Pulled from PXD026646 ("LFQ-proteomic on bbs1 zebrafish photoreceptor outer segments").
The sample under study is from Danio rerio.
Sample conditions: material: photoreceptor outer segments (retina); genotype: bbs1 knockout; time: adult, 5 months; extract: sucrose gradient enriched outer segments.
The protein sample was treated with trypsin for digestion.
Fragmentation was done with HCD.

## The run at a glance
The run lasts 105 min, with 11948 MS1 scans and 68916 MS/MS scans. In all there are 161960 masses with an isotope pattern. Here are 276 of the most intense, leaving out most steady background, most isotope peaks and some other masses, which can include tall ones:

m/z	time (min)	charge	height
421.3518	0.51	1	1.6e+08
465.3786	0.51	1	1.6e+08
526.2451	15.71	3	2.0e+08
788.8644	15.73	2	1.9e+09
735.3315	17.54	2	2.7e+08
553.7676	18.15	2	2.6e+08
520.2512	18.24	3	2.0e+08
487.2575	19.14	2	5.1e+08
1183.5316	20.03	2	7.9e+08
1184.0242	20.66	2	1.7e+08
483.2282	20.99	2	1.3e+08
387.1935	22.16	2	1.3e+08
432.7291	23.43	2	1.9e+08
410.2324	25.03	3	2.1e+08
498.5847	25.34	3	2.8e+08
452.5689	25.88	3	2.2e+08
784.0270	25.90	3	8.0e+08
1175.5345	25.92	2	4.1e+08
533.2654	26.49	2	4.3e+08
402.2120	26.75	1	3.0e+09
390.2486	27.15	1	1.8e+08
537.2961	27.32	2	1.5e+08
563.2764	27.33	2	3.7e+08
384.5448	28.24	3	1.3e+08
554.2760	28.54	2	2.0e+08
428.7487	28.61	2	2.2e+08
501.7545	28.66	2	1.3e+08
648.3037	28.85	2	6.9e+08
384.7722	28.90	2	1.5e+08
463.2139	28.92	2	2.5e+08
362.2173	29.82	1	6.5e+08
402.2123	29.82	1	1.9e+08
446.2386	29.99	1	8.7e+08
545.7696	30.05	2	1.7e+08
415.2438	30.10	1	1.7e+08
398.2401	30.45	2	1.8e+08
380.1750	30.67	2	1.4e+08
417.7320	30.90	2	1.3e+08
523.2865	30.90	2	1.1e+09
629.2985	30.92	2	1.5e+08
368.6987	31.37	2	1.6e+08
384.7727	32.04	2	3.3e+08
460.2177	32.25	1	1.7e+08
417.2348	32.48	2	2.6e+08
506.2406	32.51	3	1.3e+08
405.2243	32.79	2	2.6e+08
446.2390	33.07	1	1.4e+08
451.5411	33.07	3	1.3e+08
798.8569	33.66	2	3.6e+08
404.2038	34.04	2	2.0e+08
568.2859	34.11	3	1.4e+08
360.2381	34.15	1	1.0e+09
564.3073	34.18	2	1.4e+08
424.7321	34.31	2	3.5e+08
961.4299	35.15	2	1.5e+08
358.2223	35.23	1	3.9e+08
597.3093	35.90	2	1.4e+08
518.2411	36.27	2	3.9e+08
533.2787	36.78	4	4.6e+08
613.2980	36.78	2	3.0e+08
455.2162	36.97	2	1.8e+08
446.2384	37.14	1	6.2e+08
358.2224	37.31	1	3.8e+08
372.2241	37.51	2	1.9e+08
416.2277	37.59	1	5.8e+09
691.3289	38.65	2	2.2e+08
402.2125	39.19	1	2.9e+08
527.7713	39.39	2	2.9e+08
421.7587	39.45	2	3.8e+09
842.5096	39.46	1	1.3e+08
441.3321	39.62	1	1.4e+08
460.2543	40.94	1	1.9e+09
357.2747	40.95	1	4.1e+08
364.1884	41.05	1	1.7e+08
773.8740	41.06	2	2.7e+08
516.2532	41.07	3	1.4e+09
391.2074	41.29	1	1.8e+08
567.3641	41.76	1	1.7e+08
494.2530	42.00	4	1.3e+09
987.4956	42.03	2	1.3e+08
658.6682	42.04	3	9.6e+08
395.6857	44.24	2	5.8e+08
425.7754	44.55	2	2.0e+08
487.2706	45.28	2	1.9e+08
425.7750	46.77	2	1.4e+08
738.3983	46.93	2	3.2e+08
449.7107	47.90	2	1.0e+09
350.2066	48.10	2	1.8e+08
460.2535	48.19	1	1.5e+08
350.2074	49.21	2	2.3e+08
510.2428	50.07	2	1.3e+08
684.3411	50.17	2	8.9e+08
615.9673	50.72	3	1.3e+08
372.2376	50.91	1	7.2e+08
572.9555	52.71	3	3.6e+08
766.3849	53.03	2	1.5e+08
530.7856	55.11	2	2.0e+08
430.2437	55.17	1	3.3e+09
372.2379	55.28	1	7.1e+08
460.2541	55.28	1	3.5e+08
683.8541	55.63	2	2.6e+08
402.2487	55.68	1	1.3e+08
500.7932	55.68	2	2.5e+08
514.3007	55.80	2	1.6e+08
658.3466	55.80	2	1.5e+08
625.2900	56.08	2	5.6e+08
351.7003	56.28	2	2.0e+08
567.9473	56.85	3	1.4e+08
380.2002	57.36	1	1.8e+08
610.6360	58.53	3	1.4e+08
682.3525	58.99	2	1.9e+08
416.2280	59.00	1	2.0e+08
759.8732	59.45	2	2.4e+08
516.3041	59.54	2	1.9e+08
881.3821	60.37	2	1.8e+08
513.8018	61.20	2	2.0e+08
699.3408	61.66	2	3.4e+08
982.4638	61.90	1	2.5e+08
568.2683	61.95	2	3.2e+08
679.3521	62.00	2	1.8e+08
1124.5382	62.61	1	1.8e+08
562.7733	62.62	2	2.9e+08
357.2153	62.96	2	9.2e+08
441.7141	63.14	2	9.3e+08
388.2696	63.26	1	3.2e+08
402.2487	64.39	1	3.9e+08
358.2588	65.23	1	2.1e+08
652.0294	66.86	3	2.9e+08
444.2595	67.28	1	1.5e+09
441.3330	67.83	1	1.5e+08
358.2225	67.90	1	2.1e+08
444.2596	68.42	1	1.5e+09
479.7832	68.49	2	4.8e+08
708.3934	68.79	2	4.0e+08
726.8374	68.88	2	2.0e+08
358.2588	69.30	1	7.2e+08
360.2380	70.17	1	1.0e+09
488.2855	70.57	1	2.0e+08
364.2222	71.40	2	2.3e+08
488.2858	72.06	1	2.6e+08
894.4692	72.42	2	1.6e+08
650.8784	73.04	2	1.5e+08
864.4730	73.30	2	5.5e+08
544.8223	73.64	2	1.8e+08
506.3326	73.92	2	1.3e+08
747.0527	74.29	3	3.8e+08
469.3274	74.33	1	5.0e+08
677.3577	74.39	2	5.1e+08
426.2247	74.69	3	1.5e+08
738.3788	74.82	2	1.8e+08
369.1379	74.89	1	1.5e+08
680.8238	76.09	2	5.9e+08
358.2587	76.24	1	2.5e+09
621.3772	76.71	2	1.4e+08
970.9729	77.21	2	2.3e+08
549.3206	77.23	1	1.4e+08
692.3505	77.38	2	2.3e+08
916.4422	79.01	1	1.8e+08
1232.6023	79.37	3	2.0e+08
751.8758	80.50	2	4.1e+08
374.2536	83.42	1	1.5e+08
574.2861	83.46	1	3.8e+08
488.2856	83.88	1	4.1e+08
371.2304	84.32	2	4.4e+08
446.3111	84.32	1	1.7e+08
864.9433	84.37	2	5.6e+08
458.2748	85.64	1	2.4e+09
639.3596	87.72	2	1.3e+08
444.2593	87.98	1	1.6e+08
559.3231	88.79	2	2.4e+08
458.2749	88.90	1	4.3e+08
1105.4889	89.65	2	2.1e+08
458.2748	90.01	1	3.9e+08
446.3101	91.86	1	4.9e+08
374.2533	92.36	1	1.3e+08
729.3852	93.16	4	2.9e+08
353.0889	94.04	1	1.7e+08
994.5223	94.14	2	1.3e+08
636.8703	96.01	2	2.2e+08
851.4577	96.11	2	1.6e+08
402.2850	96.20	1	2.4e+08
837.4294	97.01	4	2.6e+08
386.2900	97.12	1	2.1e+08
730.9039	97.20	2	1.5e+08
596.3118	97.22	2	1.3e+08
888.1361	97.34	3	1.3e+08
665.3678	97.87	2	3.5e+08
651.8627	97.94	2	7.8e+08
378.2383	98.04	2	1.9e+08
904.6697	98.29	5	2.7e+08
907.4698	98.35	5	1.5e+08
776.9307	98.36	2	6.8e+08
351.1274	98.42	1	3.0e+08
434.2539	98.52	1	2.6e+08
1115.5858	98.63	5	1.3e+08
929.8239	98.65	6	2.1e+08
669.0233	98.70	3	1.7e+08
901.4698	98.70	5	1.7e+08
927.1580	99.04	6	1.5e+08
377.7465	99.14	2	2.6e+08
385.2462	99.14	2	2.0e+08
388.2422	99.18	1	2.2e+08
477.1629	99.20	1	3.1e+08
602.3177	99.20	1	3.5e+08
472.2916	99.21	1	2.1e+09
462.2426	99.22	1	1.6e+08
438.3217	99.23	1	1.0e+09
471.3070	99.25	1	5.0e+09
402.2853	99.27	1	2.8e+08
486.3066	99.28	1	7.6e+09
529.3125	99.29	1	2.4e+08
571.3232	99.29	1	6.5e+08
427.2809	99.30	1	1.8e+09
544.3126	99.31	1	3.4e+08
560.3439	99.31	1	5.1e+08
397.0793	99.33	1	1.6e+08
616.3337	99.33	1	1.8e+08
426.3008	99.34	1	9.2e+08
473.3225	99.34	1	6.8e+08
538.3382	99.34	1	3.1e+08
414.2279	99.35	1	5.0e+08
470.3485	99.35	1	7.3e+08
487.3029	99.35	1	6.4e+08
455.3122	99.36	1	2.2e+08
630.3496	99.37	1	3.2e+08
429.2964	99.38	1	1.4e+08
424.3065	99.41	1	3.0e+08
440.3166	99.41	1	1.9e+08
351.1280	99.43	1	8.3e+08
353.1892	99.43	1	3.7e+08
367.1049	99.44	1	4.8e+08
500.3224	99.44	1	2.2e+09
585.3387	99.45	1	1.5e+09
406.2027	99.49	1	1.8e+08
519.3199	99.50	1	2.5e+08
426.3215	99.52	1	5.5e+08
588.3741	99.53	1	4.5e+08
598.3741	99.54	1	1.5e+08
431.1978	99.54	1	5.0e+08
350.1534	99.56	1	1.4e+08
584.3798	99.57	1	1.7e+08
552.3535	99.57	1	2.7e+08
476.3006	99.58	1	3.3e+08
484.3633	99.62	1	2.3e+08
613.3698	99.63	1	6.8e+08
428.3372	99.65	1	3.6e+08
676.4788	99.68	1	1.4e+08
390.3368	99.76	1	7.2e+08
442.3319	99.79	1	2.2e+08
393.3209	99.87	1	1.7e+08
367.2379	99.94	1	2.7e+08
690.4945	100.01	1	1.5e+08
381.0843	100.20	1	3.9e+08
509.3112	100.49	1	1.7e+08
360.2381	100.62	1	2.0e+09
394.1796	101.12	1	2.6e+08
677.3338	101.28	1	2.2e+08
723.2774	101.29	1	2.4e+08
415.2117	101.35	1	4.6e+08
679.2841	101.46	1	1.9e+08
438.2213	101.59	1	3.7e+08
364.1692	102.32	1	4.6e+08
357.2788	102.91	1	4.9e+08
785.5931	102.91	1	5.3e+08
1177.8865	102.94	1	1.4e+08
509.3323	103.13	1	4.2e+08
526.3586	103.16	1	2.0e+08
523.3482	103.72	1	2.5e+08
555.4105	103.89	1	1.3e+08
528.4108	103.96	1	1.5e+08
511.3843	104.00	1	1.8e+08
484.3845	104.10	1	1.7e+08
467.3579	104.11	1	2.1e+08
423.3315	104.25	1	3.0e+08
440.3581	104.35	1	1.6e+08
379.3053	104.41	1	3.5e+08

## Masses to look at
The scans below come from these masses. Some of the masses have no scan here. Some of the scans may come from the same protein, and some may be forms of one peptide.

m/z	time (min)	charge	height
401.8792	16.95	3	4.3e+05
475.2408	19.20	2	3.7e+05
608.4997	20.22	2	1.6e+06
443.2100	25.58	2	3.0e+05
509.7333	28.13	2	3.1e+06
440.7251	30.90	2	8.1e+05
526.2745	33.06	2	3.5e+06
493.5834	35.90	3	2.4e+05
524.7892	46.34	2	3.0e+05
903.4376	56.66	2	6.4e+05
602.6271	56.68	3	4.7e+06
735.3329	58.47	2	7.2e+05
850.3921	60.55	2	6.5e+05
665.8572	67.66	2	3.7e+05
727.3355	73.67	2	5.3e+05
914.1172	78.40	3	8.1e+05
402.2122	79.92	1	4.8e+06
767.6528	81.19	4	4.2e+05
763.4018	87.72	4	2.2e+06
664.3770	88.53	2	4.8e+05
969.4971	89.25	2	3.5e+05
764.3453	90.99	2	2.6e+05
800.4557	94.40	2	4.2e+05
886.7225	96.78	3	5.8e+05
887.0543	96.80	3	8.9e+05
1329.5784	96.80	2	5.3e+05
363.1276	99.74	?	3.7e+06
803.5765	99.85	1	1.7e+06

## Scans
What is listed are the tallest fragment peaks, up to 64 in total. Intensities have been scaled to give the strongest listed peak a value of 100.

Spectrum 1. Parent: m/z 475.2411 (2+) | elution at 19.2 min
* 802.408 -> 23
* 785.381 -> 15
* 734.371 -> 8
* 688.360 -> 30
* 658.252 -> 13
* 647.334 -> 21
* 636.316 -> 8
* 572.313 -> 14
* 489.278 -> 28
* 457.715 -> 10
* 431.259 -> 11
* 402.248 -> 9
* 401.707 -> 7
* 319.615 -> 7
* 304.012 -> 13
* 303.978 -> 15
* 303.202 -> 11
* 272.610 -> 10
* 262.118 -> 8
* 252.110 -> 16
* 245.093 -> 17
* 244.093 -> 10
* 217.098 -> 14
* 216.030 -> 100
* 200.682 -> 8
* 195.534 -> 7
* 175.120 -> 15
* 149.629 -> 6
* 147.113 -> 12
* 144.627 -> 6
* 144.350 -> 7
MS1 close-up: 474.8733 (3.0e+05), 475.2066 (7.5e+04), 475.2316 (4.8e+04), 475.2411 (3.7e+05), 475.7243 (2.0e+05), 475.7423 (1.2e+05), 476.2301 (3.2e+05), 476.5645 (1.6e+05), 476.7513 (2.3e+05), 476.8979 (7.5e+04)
Best hit: FNEQQGVK (near certain)
Source protein: Tax1-binding protein 1 homolog B (tax1bp1b, Q6P132)
Labelled peaks: 688.360 (y(6)), 802.408 (y(7)), 245.093 (b(2)-NH3), 785.381 (y(7)-NH3), 147.113 (y(1)), 431.259 (y(4)), 303.202 (y(3)), 262.118 (b(2)), 401.707 (y(7) 2+)

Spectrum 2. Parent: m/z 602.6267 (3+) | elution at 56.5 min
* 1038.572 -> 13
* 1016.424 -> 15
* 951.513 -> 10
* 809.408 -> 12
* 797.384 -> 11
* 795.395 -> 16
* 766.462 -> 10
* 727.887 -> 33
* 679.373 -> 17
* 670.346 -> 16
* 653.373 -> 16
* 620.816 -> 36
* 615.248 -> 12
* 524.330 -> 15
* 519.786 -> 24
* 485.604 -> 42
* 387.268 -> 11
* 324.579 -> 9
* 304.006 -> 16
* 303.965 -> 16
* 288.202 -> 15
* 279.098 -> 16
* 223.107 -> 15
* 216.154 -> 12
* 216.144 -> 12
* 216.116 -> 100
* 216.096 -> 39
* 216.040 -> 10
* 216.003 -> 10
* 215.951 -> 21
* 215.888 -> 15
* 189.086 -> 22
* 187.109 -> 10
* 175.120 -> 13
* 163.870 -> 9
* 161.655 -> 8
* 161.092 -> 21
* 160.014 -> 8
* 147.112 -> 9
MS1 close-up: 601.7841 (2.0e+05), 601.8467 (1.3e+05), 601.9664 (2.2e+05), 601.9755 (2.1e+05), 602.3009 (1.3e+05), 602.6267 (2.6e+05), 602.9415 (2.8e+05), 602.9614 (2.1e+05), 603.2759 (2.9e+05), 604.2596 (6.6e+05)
Best hit: TSYDVSDSGQLEHIVR (near certain)
Source protein: ATP-dependent 6-phosphofructokinase, platelet type isoform X6 (pfkpb, A0AB32THY2)
Labelled peaks: 620.816 (y(11) 2+), 519.786 (y(9) 2+), 189.086 (b(2)), 161.092 (a(2)), 653.373 (y(5)), 670.346 (y(12) 2+), 524.330 (y(4)), 175.120 (y(1)), 1038.572 (y(9)), 809.408 (y(14) 2+), 387.268 (y(3)), 766.462 (y(6))

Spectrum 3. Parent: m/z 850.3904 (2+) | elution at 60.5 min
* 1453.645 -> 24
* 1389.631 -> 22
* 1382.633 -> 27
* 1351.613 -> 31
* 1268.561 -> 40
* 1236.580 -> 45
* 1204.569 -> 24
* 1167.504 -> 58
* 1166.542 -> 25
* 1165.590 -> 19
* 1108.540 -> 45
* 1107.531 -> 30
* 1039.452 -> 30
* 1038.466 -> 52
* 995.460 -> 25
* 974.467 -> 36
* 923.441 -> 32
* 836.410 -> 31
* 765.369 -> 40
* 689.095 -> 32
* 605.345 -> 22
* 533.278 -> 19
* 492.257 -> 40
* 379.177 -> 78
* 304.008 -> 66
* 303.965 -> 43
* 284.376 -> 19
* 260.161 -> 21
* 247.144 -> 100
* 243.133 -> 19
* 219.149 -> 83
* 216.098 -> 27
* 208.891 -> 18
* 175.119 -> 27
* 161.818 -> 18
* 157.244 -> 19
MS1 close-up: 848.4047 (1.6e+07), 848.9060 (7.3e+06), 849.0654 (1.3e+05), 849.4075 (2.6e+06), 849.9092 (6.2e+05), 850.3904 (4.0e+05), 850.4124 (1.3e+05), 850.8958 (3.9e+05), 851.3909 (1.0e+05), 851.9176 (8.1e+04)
Best hit: VFANTEDSAC[+57.0215]LLGM[+15.9949]R (near certain)
Source protein: ATP-dependent 6-phosphofructokinase, platelet type isoform X6 (pfkpb, A0AB32THY2)
Labelled peaks: 247.144 (b(2)), 219.149 (a(2)), 379.177 (y(3)), 1167.504 (y(10)), 1038.466 (y(9)), 1268.561 (y(11)), 765.369 (y(6)), 492.257 (y(4)), 974.467 (y(9)-CH4SO), 923.441 (y(8)), 836.410 (y(7)), 175.119 (y(1)), 216.098 (NT internal), 1204.569 (y(11)-CH4SO), 1453.645 (y(13)), 605.345 (y(5)), 533.278 (b(5))

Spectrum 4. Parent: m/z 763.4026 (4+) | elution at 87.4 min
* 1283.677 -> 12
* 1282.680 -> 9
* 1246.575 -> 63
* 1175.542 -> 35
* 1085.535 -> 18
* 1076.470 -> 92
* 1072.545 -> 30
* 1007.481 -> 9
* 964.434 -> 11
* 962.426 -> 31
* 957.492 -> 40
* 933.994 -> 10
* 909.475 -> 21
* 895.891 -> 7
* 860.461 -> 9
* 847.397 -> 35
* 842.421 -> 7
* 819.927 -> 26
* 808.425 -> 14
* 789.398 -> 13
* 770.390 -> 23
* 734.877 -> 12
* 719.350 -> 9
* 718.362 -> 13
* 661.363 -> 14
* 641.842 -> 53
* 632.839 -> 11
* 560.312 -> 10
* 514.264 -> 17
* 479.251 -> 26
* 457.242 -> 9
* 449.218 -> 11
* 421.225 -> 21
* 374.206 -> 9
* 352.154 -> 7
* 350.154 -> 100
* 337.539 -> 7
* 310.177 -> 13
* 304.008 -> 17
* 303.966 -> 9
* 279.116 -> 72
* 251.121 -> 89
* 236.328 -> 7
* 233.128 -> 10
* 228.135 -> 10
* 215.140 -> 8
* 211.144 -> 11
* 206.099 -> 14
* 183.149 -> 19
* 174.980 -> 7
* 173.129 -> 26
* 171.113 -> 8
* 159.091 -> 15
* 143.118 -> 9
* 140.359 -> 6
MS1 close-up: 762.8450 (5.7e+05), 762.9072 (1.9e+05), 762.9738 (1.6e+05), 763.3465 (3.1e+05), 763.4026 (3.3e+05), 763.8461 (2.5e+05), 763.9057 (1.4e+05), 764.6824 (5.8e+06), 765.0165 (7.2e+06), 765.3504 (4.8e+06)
Best hit: KIDTELPHSSFNVAVLNVGAPAAGMNAAVR selected as M+1 (toss-up)
Source protein: ATP-dependent 6-phosphofructokinase, platelet type isoform X6 (pfkpb, A0AB32THY2), if the peptide is right
Labelled peaks: 957.492 (y(10)), 819.927 (b(15) 2+), 479.251 (y(10) 2+), 770.390 (b(14) 2+), 1085.535 (y(12)), 718.362 (y(7)), 789.398 (y(8)), 734.877 (b(13) 2+)

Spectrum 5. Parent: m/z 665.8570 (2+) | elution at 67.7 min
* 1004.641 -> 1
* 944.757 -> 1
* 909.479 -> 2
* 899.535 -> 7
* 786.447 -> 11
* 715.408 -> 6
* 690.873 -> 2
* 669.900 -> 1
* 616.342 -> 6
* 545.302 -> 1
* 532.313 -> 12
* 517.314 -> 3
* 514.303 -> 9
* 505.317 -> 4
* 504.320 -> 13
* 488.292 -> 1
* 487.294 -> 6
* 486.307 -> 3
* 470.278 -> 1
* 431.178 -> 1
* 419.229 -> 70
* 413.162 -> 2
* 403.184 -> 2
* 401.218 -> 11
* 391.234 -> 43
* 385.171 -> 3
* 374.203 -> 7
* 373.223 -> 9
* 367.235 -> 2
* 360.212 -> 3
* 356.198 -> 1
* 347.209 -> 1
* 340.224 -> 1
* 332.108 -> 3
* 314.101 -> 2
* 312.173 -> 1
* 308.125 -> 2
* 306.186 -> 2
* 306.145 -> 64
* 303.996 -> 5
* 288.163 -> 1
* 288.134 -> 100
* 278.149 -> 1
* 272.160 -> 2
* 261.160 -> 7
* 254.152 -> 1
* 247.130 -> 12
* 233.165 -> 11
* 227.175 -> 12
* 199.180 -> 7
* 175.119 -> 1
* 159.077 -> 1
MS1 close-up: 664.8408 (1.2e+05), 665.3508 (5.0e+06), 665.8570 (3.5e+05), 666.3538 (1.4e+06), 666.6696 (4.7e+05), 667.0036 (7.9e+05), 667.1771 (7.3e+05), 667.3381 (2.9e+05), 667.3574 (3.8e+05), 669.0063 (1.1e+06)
Best hit: ESDVLAVAELQR selected as M+1 (very likely)
Source protein: Tax1-binding protein 1 homolog B (tax1bp1b, Q6P132)
Labelled peaks: 786.447 (y(7)), 899.535 (y(8)), 616.342 (y(5)), 715.408 (y(6)), 332.108 (b(3)), 314.101 (b(3)-H2O), 403.184 (a(4)), 545.302 (y(4)), 431.178 (b(4)), 175.119 (y(1))

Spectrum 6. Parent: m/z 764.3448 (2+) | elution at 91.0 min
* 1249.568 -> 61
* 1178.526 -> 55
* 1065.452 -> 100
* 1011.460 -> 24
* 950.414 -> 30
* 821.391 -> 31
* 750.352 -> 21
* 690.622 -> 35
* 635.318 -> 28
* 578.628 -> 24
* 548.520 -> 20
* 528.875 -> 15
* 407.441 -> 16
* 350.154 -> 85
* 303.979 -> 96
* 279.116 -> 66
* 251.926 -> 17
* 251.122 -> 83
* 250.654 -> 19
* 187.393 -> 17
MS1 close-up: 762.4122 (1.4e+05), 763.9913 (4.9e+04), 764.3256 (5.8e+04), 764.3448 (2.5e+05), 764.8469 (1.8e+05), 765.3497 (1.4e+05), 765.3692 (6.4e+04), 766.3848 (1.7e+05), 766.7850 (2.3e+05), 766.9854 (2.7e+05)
Best hit: MFALDEADEMLSR (near certain)
Source protein: RNA helicase (eif4a1a, Q802C9)
Labelled peaks: 1065.452 (y(9)), 350.154 (b(3)), 251.122 (a(2)), 279.116 (b(2)), 1249.568 (y(11)), 1178.526 (y(10)), 821.391 (y(7)), 950.414 (y(8)), 635.318 (y(5)), 750.352 (y(6))

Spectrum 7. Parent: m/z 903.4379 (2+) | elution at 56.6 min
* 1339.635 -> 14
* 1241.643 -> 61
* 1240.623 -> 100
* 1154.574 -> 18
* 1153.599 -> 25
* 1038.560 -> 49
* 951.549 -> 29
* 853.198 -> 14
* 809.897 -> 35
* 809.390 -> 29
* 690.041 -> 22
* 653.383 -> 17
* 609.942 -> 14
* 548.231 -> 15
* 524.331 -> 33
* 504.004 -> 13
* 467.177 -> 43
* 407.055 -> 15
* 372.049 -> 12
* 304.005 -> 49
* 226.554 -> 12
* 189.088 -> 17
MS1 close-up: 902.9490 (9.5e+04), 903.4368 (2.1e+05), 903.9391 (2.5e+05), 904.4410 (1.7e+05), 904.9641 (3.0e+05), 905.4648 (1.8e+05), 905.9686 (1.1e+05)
Same neutral mass as scan 2, in a different charge state and at about the same time. Shared peaks include scan 2's b(2), y(4), y(5), y(9) and y(14) 2+.
Best hit: TSYDVSDSGQLEHIVR (near certain)
Source protein: ATP-dependent 6-phosphofructokinase, platelet type isoform X6 (pfkpb, A0AB32THY2)
Labelled peaks: 1240.623 (y(11)), 1038.560 (y(9)), 467.177 (b(4)), 809.897 (y(14) 2+ isotope), 524.331 (y(4)), 809.390 (y(14) 2+), 951.549 (y(8)), 1153.599 (y(10)), 189.088 (b(2)), 653.383 (y(5)), 548.231 (b(5)-H2O)

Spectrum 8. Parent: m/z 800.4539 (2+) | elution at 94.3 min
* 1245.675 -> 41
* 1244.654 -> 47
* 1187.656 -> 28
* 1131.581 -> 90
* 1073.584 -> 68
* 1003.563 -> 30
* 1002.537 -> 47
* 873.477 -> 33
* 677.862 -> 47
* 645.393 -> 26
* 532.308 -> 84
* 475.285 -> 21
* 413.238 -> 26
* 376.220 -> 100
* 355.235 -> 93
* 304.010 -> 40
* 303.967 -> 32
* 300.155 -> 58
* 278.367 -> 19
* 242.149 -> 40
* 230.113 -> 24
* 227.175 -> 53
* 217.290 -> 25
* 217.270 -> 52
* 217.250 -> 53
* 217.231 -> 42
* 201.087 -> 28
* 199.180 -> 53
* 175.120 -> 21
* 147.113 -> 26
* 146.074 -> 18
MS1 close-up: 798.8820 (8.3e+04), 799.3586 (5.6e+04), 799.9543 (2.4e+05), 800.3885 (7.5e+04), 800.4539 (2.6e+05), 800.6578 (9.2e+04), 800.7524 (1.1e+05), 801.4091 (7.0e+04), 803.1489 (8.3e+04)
Best hit: LLQLEEDLIGVTQK selected as M+1 (near certain)
Source protein: Tax1-binding protein 1 homolog B (tax1bp1b, Q6P132)
Labelled peaks: 376.220 (y(3)), 355.235 (b(3)), 1131.581 (y(10)), 532.308 (y(5)), 227.175 (b(2)), 199.180 (a(2)), 677.862 (y(12)-H2O 2+), 1002.537 (y(9)), 1244.654 (y(11)), 242.149 (LQ internal), 147.113 (y(1)), 645.393 (y(6)), 230.113 (TQ internal), 475.285 (y(4))

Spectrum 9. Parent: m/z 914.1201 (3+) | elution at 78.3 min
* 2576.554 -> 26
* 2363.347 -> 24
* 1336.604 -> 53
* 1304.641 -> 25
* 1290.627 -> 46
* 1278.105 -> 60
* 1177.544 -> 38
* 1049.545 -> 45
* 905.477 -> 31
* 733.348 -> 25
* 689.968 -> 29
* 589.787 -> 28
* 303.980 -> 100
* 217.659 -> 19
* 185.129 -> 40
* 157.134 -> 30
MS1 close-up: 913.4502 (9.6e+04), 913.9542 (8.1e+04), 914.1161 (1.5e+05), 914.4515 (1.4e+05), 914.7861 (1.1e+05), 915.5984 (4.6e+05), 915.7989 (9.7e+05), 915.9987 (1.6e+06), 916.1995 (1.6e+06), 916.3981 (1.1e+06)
Best hit: IAYSDEVRNELLGDDGSSSETQLIK selected as M+1 (very likely)
Source protein: Vesicle transport through interaction with t-SNAREs 1A (vti1a, A0A2R8Q5I2)
Labelled peaks: 1278.105 (y(23) 2+), 1290.627 (b(11)), 1049.545 (y(10)), 185.129 (b(2)), 1177.544 (b(10)), 157.134 (a(2))

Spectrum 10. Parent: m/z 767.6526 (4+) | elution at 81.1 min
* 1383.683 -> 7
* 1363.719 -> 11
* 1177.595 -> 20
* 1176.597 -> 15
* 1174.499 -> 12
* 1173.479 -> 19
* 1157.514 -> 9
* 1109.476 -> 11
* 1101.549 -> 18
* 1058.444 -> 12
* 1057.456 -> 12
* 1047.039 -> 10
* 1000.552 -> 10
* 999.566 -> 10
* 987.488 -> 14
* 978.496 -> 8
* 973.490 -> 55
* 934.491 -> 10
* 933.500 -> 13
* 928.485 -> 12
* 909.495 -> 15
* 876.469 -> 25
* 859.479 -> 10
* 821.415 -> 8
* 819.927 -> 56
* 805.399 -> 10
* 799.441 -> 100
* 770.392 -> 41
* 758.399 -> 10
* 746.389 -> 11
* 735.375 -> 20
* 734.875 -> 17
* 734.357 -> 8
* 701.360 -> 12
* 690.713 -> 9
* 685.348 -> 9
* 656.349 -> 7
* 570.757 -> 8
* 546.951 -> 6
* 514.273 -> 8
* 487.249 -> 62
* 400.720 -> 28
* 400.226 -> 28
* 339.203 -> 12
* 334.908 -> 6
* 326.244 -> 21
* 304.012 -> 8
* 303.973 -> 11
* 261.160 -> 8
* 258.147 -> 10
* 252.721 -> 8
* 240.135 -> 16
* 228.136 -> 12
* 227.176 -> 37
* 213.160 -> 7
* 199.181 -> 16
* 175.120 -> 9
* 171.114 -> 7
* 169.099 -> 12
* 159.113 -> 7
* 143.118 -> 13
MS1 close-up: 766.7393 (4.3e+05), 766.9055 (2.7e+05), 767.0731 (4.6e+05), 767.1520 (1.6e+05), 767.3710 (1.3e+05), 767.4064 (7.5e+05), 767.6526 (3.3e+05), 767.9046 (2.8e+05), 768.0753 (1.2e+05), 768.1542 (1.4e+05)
Best hit: KIDTELPHSSFNVAVLNVGAPAAGM[+15.9949]NAAVR selected as M+2 (very likely)
Source protein: ATP-dependent 6-phosphofructokinase, platelet type isoform X6 (pfkpb, A0AB32THY2)
Labelled peaks: 799.441 (y(17) 2+), 487.249 (y(10) 2+), 819.927 (b(15) 2+), 973.490 (y(10)), 770.392 (b(14) 2+), 876.469 (b(16) 2+), 735.375 (b(13) 2+ isotope), 1101.549 (y(12)), 734.875 (b(13) 2+), 240.135 (APA internal), 909.495 (y(10)-CH4SO), 933.500 (b(17) 2+), 143.118 (VA-CO internal), 169.099 (AP internal), 228.136 (LN internal), 339.203 (b(3)-H2O), 1047.039 (b(20) 2+), 934.491 (b(8)), 805.399 (y(8)), 175.120 (y(1)), 685.348 (b(12) 2+), 734.357 (y(7)), 171.114 (VA internal), 213.160 (VL internal), 546.951 (b(15) 3+)

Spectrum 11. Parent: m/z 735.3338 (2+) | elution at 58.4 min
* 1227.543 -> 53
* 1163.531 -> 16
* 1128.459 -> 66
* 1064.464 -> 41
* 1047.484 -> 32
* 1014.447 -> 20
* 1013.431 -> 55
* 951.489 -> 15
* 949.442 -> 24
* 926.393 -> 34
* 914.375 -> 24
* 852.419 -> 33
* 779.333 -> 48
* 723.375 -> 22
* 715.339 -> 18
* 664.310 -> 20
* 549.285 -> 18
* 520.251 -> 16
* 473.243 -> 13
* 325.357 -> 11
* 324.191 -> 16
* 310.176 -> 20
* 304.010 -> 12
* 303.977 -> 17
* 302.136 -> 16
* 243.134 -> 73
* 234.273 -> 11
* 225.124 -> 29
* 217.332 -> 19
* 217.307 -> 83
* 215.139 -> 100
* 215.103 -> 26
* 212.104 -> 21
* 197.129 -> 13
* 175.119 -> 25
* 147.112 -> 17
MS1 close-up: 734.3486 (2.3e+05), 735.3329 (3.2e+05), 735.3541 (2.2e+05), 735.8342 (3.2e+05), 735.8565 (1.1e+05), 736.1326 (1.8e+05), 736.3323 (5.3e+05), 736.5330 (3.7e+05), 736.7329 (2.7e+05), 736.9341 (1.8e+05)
Best hit: EIVDSFDDM[+15.9949]NLR (near certain)
Source protein: RNA helicase (eif4a1a, Q802C9)
Labelled peaks: 215.139 (a(2)), 243.134 (b(2)), 1128.459 (y(9)), 1013.431 (y(8)), 1227.543 (y(10)), 779.333 (y(6)), 1064.464 (y(9)-CH4SO), 926.393 (y(7)), 225.124 (b(2)-H2O), 215.103 (VD internal), 175.119 (y(1)), 949.442 (y(8)-CH4SO), 664.310 (y(5)), 549.285 (y(4)), 715.339 (y(6)-CH4SO), 302.136 (VDS internal), 1163.531 (y(10)-CH4SO), 324.191 (b(3)-H2O)

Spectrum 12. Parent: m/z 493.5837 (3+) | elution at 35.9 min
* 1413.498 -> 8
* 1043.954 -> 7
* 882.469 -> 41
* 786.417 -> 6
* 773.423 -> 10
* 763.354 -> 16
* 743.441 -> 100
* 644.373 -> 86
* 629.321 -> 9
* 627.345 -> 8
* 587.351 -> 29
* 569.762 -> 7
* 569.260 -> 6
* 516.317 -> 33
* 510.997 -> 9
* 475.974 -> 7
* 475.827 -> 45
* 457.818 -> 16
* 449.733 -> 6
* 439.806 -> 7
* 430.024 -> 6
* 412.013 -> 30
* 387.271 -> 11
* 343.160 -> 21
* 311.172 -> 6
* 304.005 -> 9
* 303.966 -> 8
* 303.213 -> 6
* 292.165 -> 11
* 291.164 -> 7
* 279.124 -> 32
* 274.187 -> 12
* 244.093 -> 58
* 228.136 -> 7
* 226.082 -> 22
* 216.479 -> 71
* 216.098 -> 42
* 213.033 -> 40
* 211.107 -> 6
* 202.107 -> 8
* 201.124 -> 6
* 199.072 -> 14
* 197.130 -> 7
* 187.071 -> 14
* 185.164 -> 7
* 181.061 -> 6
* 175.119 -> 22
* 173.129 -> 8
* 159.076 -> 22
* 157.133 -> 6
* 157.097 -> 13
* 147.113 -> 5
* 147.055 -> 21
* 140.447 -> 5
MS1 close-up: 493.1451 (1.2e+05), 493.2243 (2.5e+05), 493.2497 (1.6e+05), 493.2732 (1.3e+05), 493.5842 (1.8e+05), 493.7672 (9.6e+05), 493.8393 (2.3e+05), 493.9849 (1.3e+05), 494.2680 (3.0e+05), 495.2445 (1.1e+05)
Best hit: GVAINM[+15.9949]ITEDDKR selected as M+1 (likely)
Source protein: RNA helicase (eif4a1a, Q802C9), if the peptide is right
Labelled peaks: 175.119 (y(1)), 763.354 (y(6)), 157.097 (b(2)), 228.136 (b(3)), 569.762 (y(9) 2+ isotope), 569.260 (y(9) 2+), 303.213 (y(2))

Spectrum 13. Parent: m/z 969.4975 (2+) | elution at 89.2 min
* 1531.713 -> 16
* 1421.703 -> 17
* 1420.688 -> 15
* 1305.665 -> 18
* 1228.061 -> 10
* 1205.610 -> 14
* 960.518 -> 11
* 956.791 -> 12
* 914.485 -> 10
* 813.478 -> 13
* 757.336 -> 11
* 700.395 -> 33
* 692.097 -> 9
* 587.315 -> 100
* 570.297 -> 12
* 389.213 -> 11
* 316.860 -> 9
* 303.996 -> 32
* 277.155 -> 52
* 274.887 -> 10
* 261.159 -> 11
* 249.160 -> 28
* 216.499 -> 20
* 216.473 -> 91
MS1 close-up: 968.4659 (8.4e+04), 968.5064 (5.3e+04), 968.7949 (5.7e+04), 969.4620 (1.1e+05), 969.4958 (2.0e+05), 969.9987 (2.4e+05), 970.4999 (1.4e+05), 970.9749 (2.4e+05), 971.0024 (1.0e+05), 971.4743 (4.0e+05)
Best hit: YLIQDTDEFILPTGANK (near certain)
Source protein: Mitochondrial import inner membrane translocase subunit Tim23 (timm23, Q7T2P6)
Labelled peaks: 587.315 (y(6)), 277.155 (b(2)), 700.395 (y(7)), 249.160 (a(2)), 1305.665 (y(12)), 1421.703 (y(13) isotope), 1531.713 (y(14)-NH3), 1420.688 (y(13)), 813.478 (y(8)), 261.159 (y(2)), 389.213 (y(4))

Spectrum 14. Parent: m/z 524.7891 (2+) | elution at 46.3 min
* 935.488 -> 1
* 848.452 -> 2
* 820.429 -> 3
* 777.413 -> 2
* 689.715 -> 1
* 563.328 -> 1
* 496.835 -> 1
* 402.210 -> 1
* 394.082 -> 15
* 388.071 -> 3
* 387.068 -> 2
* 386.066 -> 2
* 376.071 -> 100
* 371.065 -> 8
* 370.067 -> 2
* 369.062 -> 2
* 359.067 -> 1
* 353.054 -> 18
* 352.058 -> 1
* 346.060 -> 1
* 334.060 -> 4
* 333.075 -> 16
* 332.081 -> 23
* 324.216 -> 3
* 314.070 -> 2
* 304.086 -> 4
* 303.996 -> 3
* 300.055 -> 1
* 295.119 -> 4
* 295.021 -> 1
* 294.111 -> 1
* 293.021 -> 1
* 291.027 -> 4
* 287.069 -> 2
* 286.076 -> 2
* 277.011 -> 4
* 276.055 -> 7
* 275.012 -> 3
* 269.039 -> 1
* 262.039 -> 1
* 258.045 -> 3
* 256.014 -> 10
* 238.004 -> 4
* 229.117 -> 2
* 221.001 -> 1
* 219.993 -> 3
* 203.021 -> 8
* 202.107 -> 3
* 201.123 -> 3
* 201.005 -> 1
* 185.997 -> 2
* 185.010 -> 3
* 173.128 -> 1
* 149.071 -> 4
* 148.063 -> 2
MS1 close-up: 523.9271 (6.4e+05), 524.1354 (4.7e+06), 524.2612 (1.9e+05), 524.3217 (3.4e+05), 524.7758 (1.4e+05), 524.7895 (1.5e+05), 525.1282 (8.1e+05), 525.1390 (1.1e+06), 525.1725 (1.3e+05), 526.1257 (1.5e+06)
Best hit: LSAELQM[+15.9949]LK (toss-up)
Source protein: Tax1-binding protein 1 homolog B (tax1bp1b, Q6P132) (or a close relative), if the peptide is right
Labelled peaks: 201.123 (b(2)), 848.452 (y(7)), 777.413 (y(6)), 935.488 (y(8)), 173.128 (a(2))

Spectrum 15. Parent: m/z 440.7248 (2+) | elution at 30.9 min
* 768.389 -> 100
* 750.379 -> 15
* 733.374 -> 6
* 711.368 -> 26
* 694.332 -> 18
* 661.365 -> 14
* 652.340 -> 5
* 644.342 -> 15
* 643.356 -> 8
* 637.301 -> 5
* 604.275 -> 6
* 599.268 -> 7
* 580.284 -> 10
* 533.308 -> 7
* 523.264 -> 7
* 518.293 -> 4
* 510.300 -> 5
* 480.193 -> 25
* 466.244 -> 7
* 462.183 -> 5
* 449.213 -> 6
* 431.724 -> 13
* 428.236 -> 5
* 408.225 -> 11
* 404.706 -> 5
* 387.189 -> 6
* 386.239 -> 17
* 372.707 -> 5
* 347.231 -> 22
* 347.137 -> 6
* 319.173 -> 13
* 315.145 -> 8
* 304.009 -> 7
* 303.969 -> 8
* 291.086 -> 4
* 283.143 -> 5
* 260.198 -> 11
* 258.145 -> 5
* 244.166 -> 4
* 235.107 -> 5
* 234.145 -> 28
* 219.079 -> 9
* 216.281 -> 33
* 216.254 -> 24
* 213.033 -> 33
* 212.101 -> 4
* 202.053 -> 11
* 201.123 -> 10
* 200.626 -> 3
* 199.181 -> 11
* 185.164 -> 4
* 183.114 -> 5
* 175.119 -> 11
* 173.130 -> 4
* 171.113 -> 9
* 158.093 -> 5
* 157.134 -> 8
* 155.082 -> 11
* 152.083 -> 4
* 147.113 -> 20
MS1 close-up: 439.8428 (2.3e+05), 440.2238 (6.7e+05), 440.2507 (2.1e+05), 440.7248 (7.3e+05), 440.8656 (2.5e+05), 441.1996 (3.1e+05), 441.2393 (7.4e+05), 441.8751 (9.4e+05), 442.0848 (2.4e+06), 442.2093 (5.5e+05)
Best hit: AM[+15.9949]QWISK selected as M+1 (near certain)
Source protein: ATP-dependent 6-phosphofructokinase, platelet type isoform X6 (pfkpb, A0AB32THY2)
Labelled peaks: 234.145 (y(2)), 347.231 (y(3)), 147.113 (y(1)), 644.342 (y(5)-NH3), 661.365 (y(5)), 155.082 (b(2)-CH4SO), 408.225 (parent-CH4SO 2+), 219.079 (b(2)), 643.356 (y(5)-H2O), 533.308 (y(4)), 347.137 (b(3)), 283.143 (b(3)-CH4SO), 372.707 (y(6)-CH4SO 2+), 404.706 (y(6) 2+)

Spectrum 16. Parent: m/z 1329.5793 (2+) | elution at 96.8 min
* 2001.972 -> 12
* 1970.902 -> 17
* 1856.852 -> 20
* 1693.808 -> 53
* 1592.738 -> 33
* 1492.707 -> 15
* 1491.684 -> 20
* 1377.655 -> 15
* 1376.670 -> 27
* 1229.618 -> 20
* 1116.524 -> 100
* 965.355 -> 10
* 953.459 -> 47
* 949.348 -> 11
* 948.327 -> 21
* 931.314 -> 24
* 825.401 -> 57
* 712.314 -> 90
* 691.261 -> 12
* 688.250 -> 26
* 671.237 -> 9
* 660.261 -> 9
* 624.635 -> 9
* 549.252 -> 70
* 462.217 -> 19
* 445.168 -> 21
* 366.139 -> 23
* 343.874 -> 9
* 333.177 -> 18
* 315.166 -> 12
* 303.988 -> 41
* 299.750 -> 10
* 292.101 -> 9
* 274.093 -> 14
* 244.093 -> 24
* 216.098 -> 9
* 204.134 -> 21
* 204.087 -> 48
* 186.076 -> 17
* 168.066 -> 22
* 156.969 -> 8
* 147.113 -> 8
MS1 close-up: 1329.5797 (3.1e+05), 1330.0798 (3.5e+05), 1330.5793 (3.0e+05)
Best hit: NENSNENYTTDFIYQLYSEEGK (near certain)
Source protein: ATP-dependent 6-phosphofructokinase, platelet type isoform X6 (pfkpb, A0AB32THY2)
Labelled peaks: 1116.524 (y(9)), 712.314 (y(6)), 549.252 (y(5)), 825.401 (y(7)), 1693.808 (y(14)), 953.459 (y(8)), 1592.738 (y(13)), 1376.670 (y(11)), 688.250 (b(6)), 244.093 (b(2)), 948.327 (b(8)-NH3), 204.134 (y(2)), 445.168 (b(4)), 1856.852 (y(15)), 1229.618 (y(10)), 1491.684 (y(12)), 462.217 (y(4)), 333.177 (y(3)), 1970.902 (y(16)), 315.166 (y(3)-H2O), 965.355 (b(8)), 660.261 (a(6)), 216.098 (a(2)), 671.237 (b(6)-NH3), 147.113 (y(1))

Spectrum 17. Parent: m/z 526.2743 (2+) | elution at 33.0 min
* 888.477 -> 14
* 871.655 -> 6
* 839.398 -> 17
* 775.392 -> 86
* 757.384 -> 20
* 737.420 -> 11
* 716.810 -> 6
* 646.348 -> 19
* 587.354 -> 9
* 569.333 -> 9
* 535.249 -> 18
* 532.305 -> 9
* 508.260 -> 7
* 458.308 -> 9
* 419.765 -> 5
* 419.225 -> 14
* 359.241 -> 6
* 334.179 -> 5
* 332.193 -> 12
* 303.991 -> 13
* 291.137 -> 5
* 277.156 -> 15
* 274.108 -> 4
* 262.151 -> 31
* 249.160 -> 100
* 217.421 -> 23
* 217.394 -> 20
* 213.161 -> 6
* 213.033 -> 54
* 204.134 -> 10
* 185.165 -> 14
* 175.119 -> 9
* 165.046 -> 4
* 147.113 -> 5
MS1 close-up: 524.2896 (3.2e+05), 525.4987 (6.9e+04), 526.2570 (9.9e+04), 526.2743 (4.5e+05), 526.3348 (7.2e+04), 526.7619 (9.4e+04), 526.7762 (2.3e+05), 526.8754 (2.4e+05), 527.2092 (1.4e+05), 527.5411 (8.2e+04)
Best hit: YIENLSGAGK (near certain)
Source protein: ATP-dependent 6-phosphofructokinase, platelet type isoform X6 (pfkpb, A0AB32THY2)
Labelled peaks: 249.160 (a(2)), 775.392 (y(8)), 757.384 (y(8)-H2O), 646.348 (y(7)), 277.156 (b(2)), 419.225 (y(5)), 888.477 (y(9)), 332.193 (y(4)), 204.134 (y(2)), 532.305 (y(6)), 147.113 (y(1))

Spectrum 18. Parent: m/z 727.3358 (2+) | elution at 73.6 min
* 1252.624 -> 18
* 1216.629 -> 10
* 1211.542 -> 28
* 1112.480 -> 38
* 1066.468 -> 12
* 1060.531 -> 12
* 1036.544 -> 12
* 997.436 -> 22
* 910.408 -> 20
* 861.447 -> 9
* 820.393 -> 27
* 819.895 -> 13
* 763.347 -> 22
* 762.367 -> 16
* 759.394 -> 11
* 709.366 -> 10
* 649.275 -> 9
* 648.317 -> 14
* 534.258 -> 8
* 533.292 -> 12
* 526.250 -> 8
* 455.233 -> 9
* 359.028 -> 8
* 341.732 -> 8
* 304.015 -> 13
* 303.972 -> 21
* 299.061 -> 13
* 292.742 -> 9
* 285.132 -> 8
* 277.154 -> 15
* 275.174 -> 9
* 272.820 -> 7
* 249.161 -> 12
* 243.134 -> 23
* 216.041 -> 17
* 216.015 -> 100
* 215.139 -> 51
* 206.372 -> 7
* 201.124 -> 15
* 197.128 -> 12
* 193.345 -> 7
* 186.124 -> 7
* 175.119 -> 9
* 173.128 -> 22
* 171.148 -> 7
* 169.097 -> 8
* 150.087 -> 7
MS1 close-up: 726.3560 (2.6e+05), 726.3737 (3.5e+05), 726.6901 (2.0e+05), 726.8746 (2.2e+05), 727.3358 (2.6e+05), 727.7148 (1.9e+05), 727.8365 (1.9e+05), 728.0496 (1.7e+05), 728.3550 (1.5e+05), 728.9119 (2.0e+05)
Relative to scan 11, this peptide measures about 16.00 Da lighter. Shared peaks include scan 11's b(2) and y(1). Shifted by that mass: that scan's y(4) to 533.292, y(5) to 648.317, y(6) to 763.347, y(7) to 910.408, y(8) to 997.436.
Best hit: EIVDSFDDMNLR (near certain)
Source protein: RNA helicase (eif4a1a, Q802C9)
Labelled peaks: 215.139 (a(2)), 1112.480 (y(9)), 1211.542 (y(10)), 243.134 (b(2)), 763.347 (y(6)), 997.436 (y(8)), 910.408 (y(7)), 648.317 (y(5)), 533.292 (y(4)), 175.119 (y(1)), 526.250 (b(5)-H2O)

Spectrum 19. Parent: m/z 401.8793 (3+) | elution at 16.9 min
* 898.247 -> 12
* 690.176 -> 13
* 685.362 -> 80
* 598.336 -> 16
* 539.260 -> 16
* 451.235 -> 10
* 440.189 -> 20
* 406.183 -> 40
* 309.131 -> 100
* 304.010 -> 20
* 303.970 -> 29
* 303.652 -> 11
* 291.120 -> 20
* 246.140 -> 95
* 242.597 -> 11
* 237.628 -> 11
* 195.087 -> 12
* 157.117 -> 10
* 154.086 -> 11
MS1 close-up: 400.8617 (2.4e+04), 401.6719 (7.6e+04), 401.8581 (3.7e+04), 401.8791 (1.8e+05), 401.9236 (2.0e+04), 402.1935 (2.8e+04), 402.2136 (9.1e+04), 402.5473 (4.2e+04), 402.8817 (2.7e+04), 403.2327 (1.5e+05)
Best hit: HGNPISSHQVK (near certain)
Source protein: ATP-dependent 6-phosphofructokinase, platelet type isoform X6 (pfkpb, A0AB32THY2)
Labelled peaks: 309.131 (b(3)), 685.362 (y(6)), 406.183 (b(4)), 291.120 (b(3)-H2O), 440.189 (SSHQ internal), 598.336 (y(5)), 195.087 (b(2)), 303.652 (b(6) 2+)

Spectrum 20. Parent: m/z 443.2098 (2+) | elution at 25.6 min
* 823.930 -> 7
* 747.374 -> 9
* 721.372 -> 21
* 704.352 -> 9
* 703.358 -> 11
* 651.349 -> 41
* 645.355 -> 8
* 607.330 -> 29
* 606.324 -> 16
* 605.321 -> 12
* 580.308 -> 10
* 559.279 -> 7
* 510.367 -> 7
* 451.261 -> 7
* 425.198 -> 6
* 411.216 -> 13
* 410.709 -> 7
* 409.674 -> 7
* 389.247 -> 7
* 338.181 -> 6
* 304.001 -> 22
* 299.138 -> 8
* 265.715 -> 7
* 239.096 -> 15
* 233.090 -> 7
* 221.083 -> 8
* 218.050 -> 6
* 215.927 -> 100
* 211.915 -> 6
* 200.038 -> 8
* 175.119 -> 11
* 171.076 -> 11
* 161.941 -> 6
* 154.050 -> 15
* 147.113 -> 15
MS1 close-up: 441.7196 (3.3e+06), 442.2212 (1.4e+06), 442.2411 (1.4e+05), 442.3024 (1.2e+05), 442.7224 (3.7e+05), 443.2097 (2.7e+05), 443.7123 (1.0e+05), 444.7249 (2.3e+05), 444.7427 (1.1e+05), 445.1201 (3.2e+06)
Best hit: SM[+15.9949]AELYR (very likely)
Source protein: Tax1-binding protein 1 homolog B (tax1bp1b, Q6P132)
Labelled peaks: 651.349 (y(5)), 171.076 (b(2)-CH4SO), 175.119 (y(1)), 580.308 (y(4)), 451.261 (y(3)), 338.181 (y(2))

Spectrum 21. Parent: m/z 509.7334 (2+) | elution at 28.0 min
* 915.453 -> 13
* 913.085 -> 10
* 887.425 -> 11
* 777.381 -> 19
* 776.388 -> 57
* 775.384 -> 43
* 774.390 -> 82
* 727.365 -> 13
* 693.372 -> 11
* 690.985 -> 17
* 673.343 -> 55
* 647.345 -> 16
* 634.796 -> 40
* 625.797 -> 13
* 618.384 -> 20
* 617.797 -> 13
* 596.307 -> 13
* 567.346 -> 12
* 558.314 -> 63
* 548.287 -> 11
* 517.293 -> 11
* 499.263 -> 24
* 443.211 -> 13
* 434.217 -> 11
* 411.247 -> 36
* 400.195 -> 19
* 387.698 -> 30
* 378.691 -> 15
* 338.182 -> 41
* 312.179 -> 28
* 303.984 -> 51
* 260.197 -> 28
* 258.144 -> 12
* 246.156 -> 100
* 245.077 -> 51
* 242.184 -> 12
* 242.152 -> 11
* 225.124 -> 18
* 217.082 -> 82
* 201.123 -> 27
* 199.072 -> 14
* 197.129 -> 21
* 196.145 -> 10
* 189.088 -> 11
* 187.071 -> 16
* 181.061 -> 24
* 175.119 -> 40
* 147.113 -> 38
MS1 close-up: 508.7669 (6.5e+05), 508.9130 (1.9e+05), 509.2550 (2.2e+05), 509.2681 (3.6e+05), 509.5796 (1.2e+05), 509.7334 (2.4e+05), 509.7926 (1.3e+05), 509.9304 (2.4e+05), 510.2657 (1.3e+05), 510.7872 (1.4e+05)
Best hit: DETDFVHR (near certain)
Source protein: ATP-dependent 6-phosphofructokinase, platelet type isoform X6 (pfkpb, A0AB32THY2)
Labelled peaks: 774.390 (y(6)), 217.082 (a(2)), 558.314 (y(4)), 673.343 (y(5)), 245.077 (b(2)), 175.119 (y(1)), 411.247 (y(3)), 387.698 (y(6) 2+), 312.179 (y(2)), 378.691 (y(6)-H2O 2+), 443.211 (y(7)-H2O 2+)

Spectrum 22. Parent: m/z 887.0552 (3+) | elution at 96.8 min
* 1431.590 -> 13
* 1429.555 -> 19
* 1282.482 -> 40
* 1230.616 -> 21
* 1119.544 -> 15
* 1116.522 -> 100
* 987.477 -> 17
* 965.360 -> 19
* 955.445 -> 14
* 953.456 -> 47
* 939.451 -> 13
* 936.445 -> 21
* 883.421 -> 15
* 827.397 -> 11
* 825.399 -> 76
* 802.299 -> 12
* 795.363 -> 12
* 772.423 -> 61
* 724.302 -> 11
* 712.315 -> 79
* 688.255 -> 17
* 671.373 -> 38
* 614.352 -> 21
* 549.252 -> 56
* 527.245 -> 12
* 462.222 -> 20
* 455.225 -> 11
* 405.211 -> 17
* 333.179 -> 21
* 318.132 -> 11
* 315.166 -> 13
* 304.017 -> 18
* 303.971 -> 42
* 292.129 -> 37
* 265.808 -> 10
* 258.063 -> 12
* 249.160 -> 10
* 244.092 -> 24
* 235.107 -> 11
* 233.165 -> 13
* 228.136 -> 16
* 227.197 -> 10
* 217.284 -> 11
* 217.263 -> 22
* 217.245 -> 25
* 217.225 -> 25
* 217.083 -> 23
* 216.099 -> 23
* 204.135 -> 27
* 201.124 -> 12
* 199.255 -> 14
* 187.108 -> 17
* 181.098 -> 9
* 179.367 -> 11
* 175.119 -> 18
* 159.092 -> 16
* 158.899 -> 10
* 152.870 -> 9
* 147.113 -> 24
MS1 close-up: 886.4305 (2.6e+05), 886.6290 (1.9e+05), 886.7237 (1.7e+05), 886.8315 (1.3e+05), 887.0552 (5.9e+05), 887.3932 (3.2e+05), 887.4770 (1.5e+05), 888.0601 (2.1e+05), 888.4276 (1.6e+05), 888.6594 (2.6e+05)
Best hit: NENSNENYTTDFIYQLYSEEGK selected as M+1 (near certain)
Source protein: ATP-dependent 6-phosphofructokinase, platelet type isoform X6 (pfkpb, A0AB32THY2)
Labelled peaks: 1116.522 (y(9)), 712.315 (y(6)), 825.399 (y(7)), 549.252 (y(5)), 953.456 (y(8)), 1282.482 (b(11)), 292.129 (YQ internal), 204.135 (y(2)), 244.092 (b(2)), 147.113 (y(1)), 217.083 (TD internal), 216.099 (a(2)), 333.179 (y(3)), 462.222 (y(4)), 965.360 (b(8)), 1429.555 (b(12)), 405.211 (IYQ internal), 187.108 (y(2)-NH3), 688.255 (b(6)), 315.166 (y(3)-H2O), 802.299 (b(7)), 318.132 (TTD internal)

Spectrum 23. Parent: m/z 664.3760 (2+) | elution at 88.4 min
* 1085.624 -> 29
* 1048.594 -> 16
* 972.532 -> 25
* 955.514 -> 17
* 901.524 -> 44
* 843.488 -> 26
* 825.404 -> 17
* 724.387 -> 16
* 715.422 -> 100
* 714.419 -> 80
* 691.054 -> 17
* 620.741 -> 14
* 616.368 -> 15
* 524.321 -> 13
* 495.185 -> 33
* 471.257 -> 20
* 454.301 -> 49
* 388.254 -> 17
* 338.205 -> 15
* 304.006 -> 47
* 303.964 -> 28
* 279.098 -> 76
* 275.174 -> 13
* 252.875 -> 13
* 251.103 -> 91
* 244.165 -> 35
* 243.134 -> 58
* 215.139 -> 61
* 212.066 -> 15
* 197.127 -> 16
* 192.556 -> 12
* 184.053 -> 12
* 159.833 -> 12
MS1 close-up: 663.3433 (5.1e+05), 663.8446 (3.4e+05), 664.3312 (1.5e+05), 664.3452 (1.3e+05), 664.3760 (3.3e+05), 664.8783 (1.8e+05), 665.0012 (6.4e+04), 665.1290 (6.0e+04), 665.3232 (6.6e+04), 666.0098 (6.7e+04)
Best hit: ELLENLDLLQK (near certain)
Source protein: Tax1-binding protein 1 homolog B (tax1bp1b, Q6P132)
Labelled peaks: 215.139 (a(2)), 243.134 (b(2)), 1085.624 (y(9)), 843.488 (y(7)), 972.532 (y(8)), 388.254 (y(3)), 955.514 (y(8)-NH3), 338.205 (b(3)-H2O), 616.368 (y(5)), 275.174 (y(2))

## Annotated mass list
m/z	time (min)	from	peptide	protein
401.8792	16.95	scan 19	HGNPISSHQVK	pfkpb
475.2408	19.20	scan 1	FNEQQGVK	tax1bp1b
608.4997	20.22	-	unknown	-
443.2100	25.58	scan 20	SM[+15.9949]AELYR	tax1bp1b
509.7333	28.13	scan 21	DETDFVHR	pfkpb
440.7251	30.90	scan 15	AM[+15.9949]QWISK selected as M+1	pfkpb
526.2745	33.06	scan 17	YIENLSGAGK	pfkpb
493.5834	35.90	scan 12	GVAINM[+15.9949]ITEDDKR selected as M+1 (uncertain)	eif4a1a, if the peptide is right
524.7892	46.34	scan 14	LSAELQM[+15.9949]LK (uncertain)	tax1bp1b (or a close relative), if the peptide is right
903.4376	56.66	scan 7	TSYDVSDSGQLEHIVR	pfkpb
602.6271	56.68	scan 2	TSYDVSDSGQLEHIVR	pfkpb
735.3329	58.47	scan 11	EIVDSFDDM[+15.9949]NLR	eif4a1a
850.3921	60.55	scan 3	VFANTEDSAC[+57.0215]LLGM[+15.9949]R	pfkpb
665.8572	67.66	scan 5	ESDVLAVAELQR selected as M+1	tax1bp1b
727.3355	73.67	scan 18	EIVDSFDDMNLR	eif4a1a
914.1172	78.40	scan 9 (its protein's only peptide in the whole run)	IAYSDEVRNELLGDDGSSSETQLIK selected as M+1	vti1a (rests on one peptide)
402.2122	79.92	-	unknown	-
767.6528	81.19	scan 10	KIDTELPHSSFNVAVLNVGAPAAGM[+15.9949]NAAVR selected as M+2	pfkpb
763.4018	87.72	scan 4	KIDTELPHSSFNVAVLNVGAPAAGMNAAVR selected as M+1 (uncertain)	pfkpb, if the peptide is right
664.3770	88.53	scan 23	ELLENLDLLQK	tax1bp1b
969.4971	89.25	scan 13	YLIQDTDEFILPTGANK	timm23
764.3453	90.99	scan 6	MFALDEADEMLSR	eif4a1a
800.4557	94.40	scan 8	LLQLEEDLIGVTQK selected as M+1	tax1bp1b
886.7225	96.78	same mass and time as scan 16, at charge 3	NENSNENYTTDFIYQLYSEEGK	pfkpb
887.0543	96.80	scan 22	NENSNENYTTDFIYQLYSEEGK selected as M+1	pfkpb
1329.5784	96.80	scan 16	NENSNENYTTDFIYQLYSEEGK	pfkpb
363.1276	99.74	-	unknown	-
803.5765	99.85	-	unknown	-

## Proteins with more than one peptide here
- Scans 1, 5, 8, 20 and 23: 5 peptides of Tax1-binding protein 1 homolog B (tax1bp1b, Q6P132). These scans cover residues 169-179, 237-250, 393-399, 440-451 and 484-491 of its 823 residues. Scan 14 may belong here too.
- Scans 2, 3, 7, 10, 15, 16, 17, 19, 21 and 22: 8 peptides of ATP-dependent 6-phosphofructokinase, platelet type isoform X6 (pfkpb, A0AB32THY2). These scans cover residues 7-16, 270-280, 392-421, 629-650, 684-690, 701-715, 729-736 and 758-773 of its 782 residues. Scan 4 may belong here too.
- Scans 6, 11 and 18: 2 peptides of RNA helicase (eif4a1a, Q802C9). These scans cover residues 29-40 and 178-190 of its 406 residues. Scan 12 may belong here too.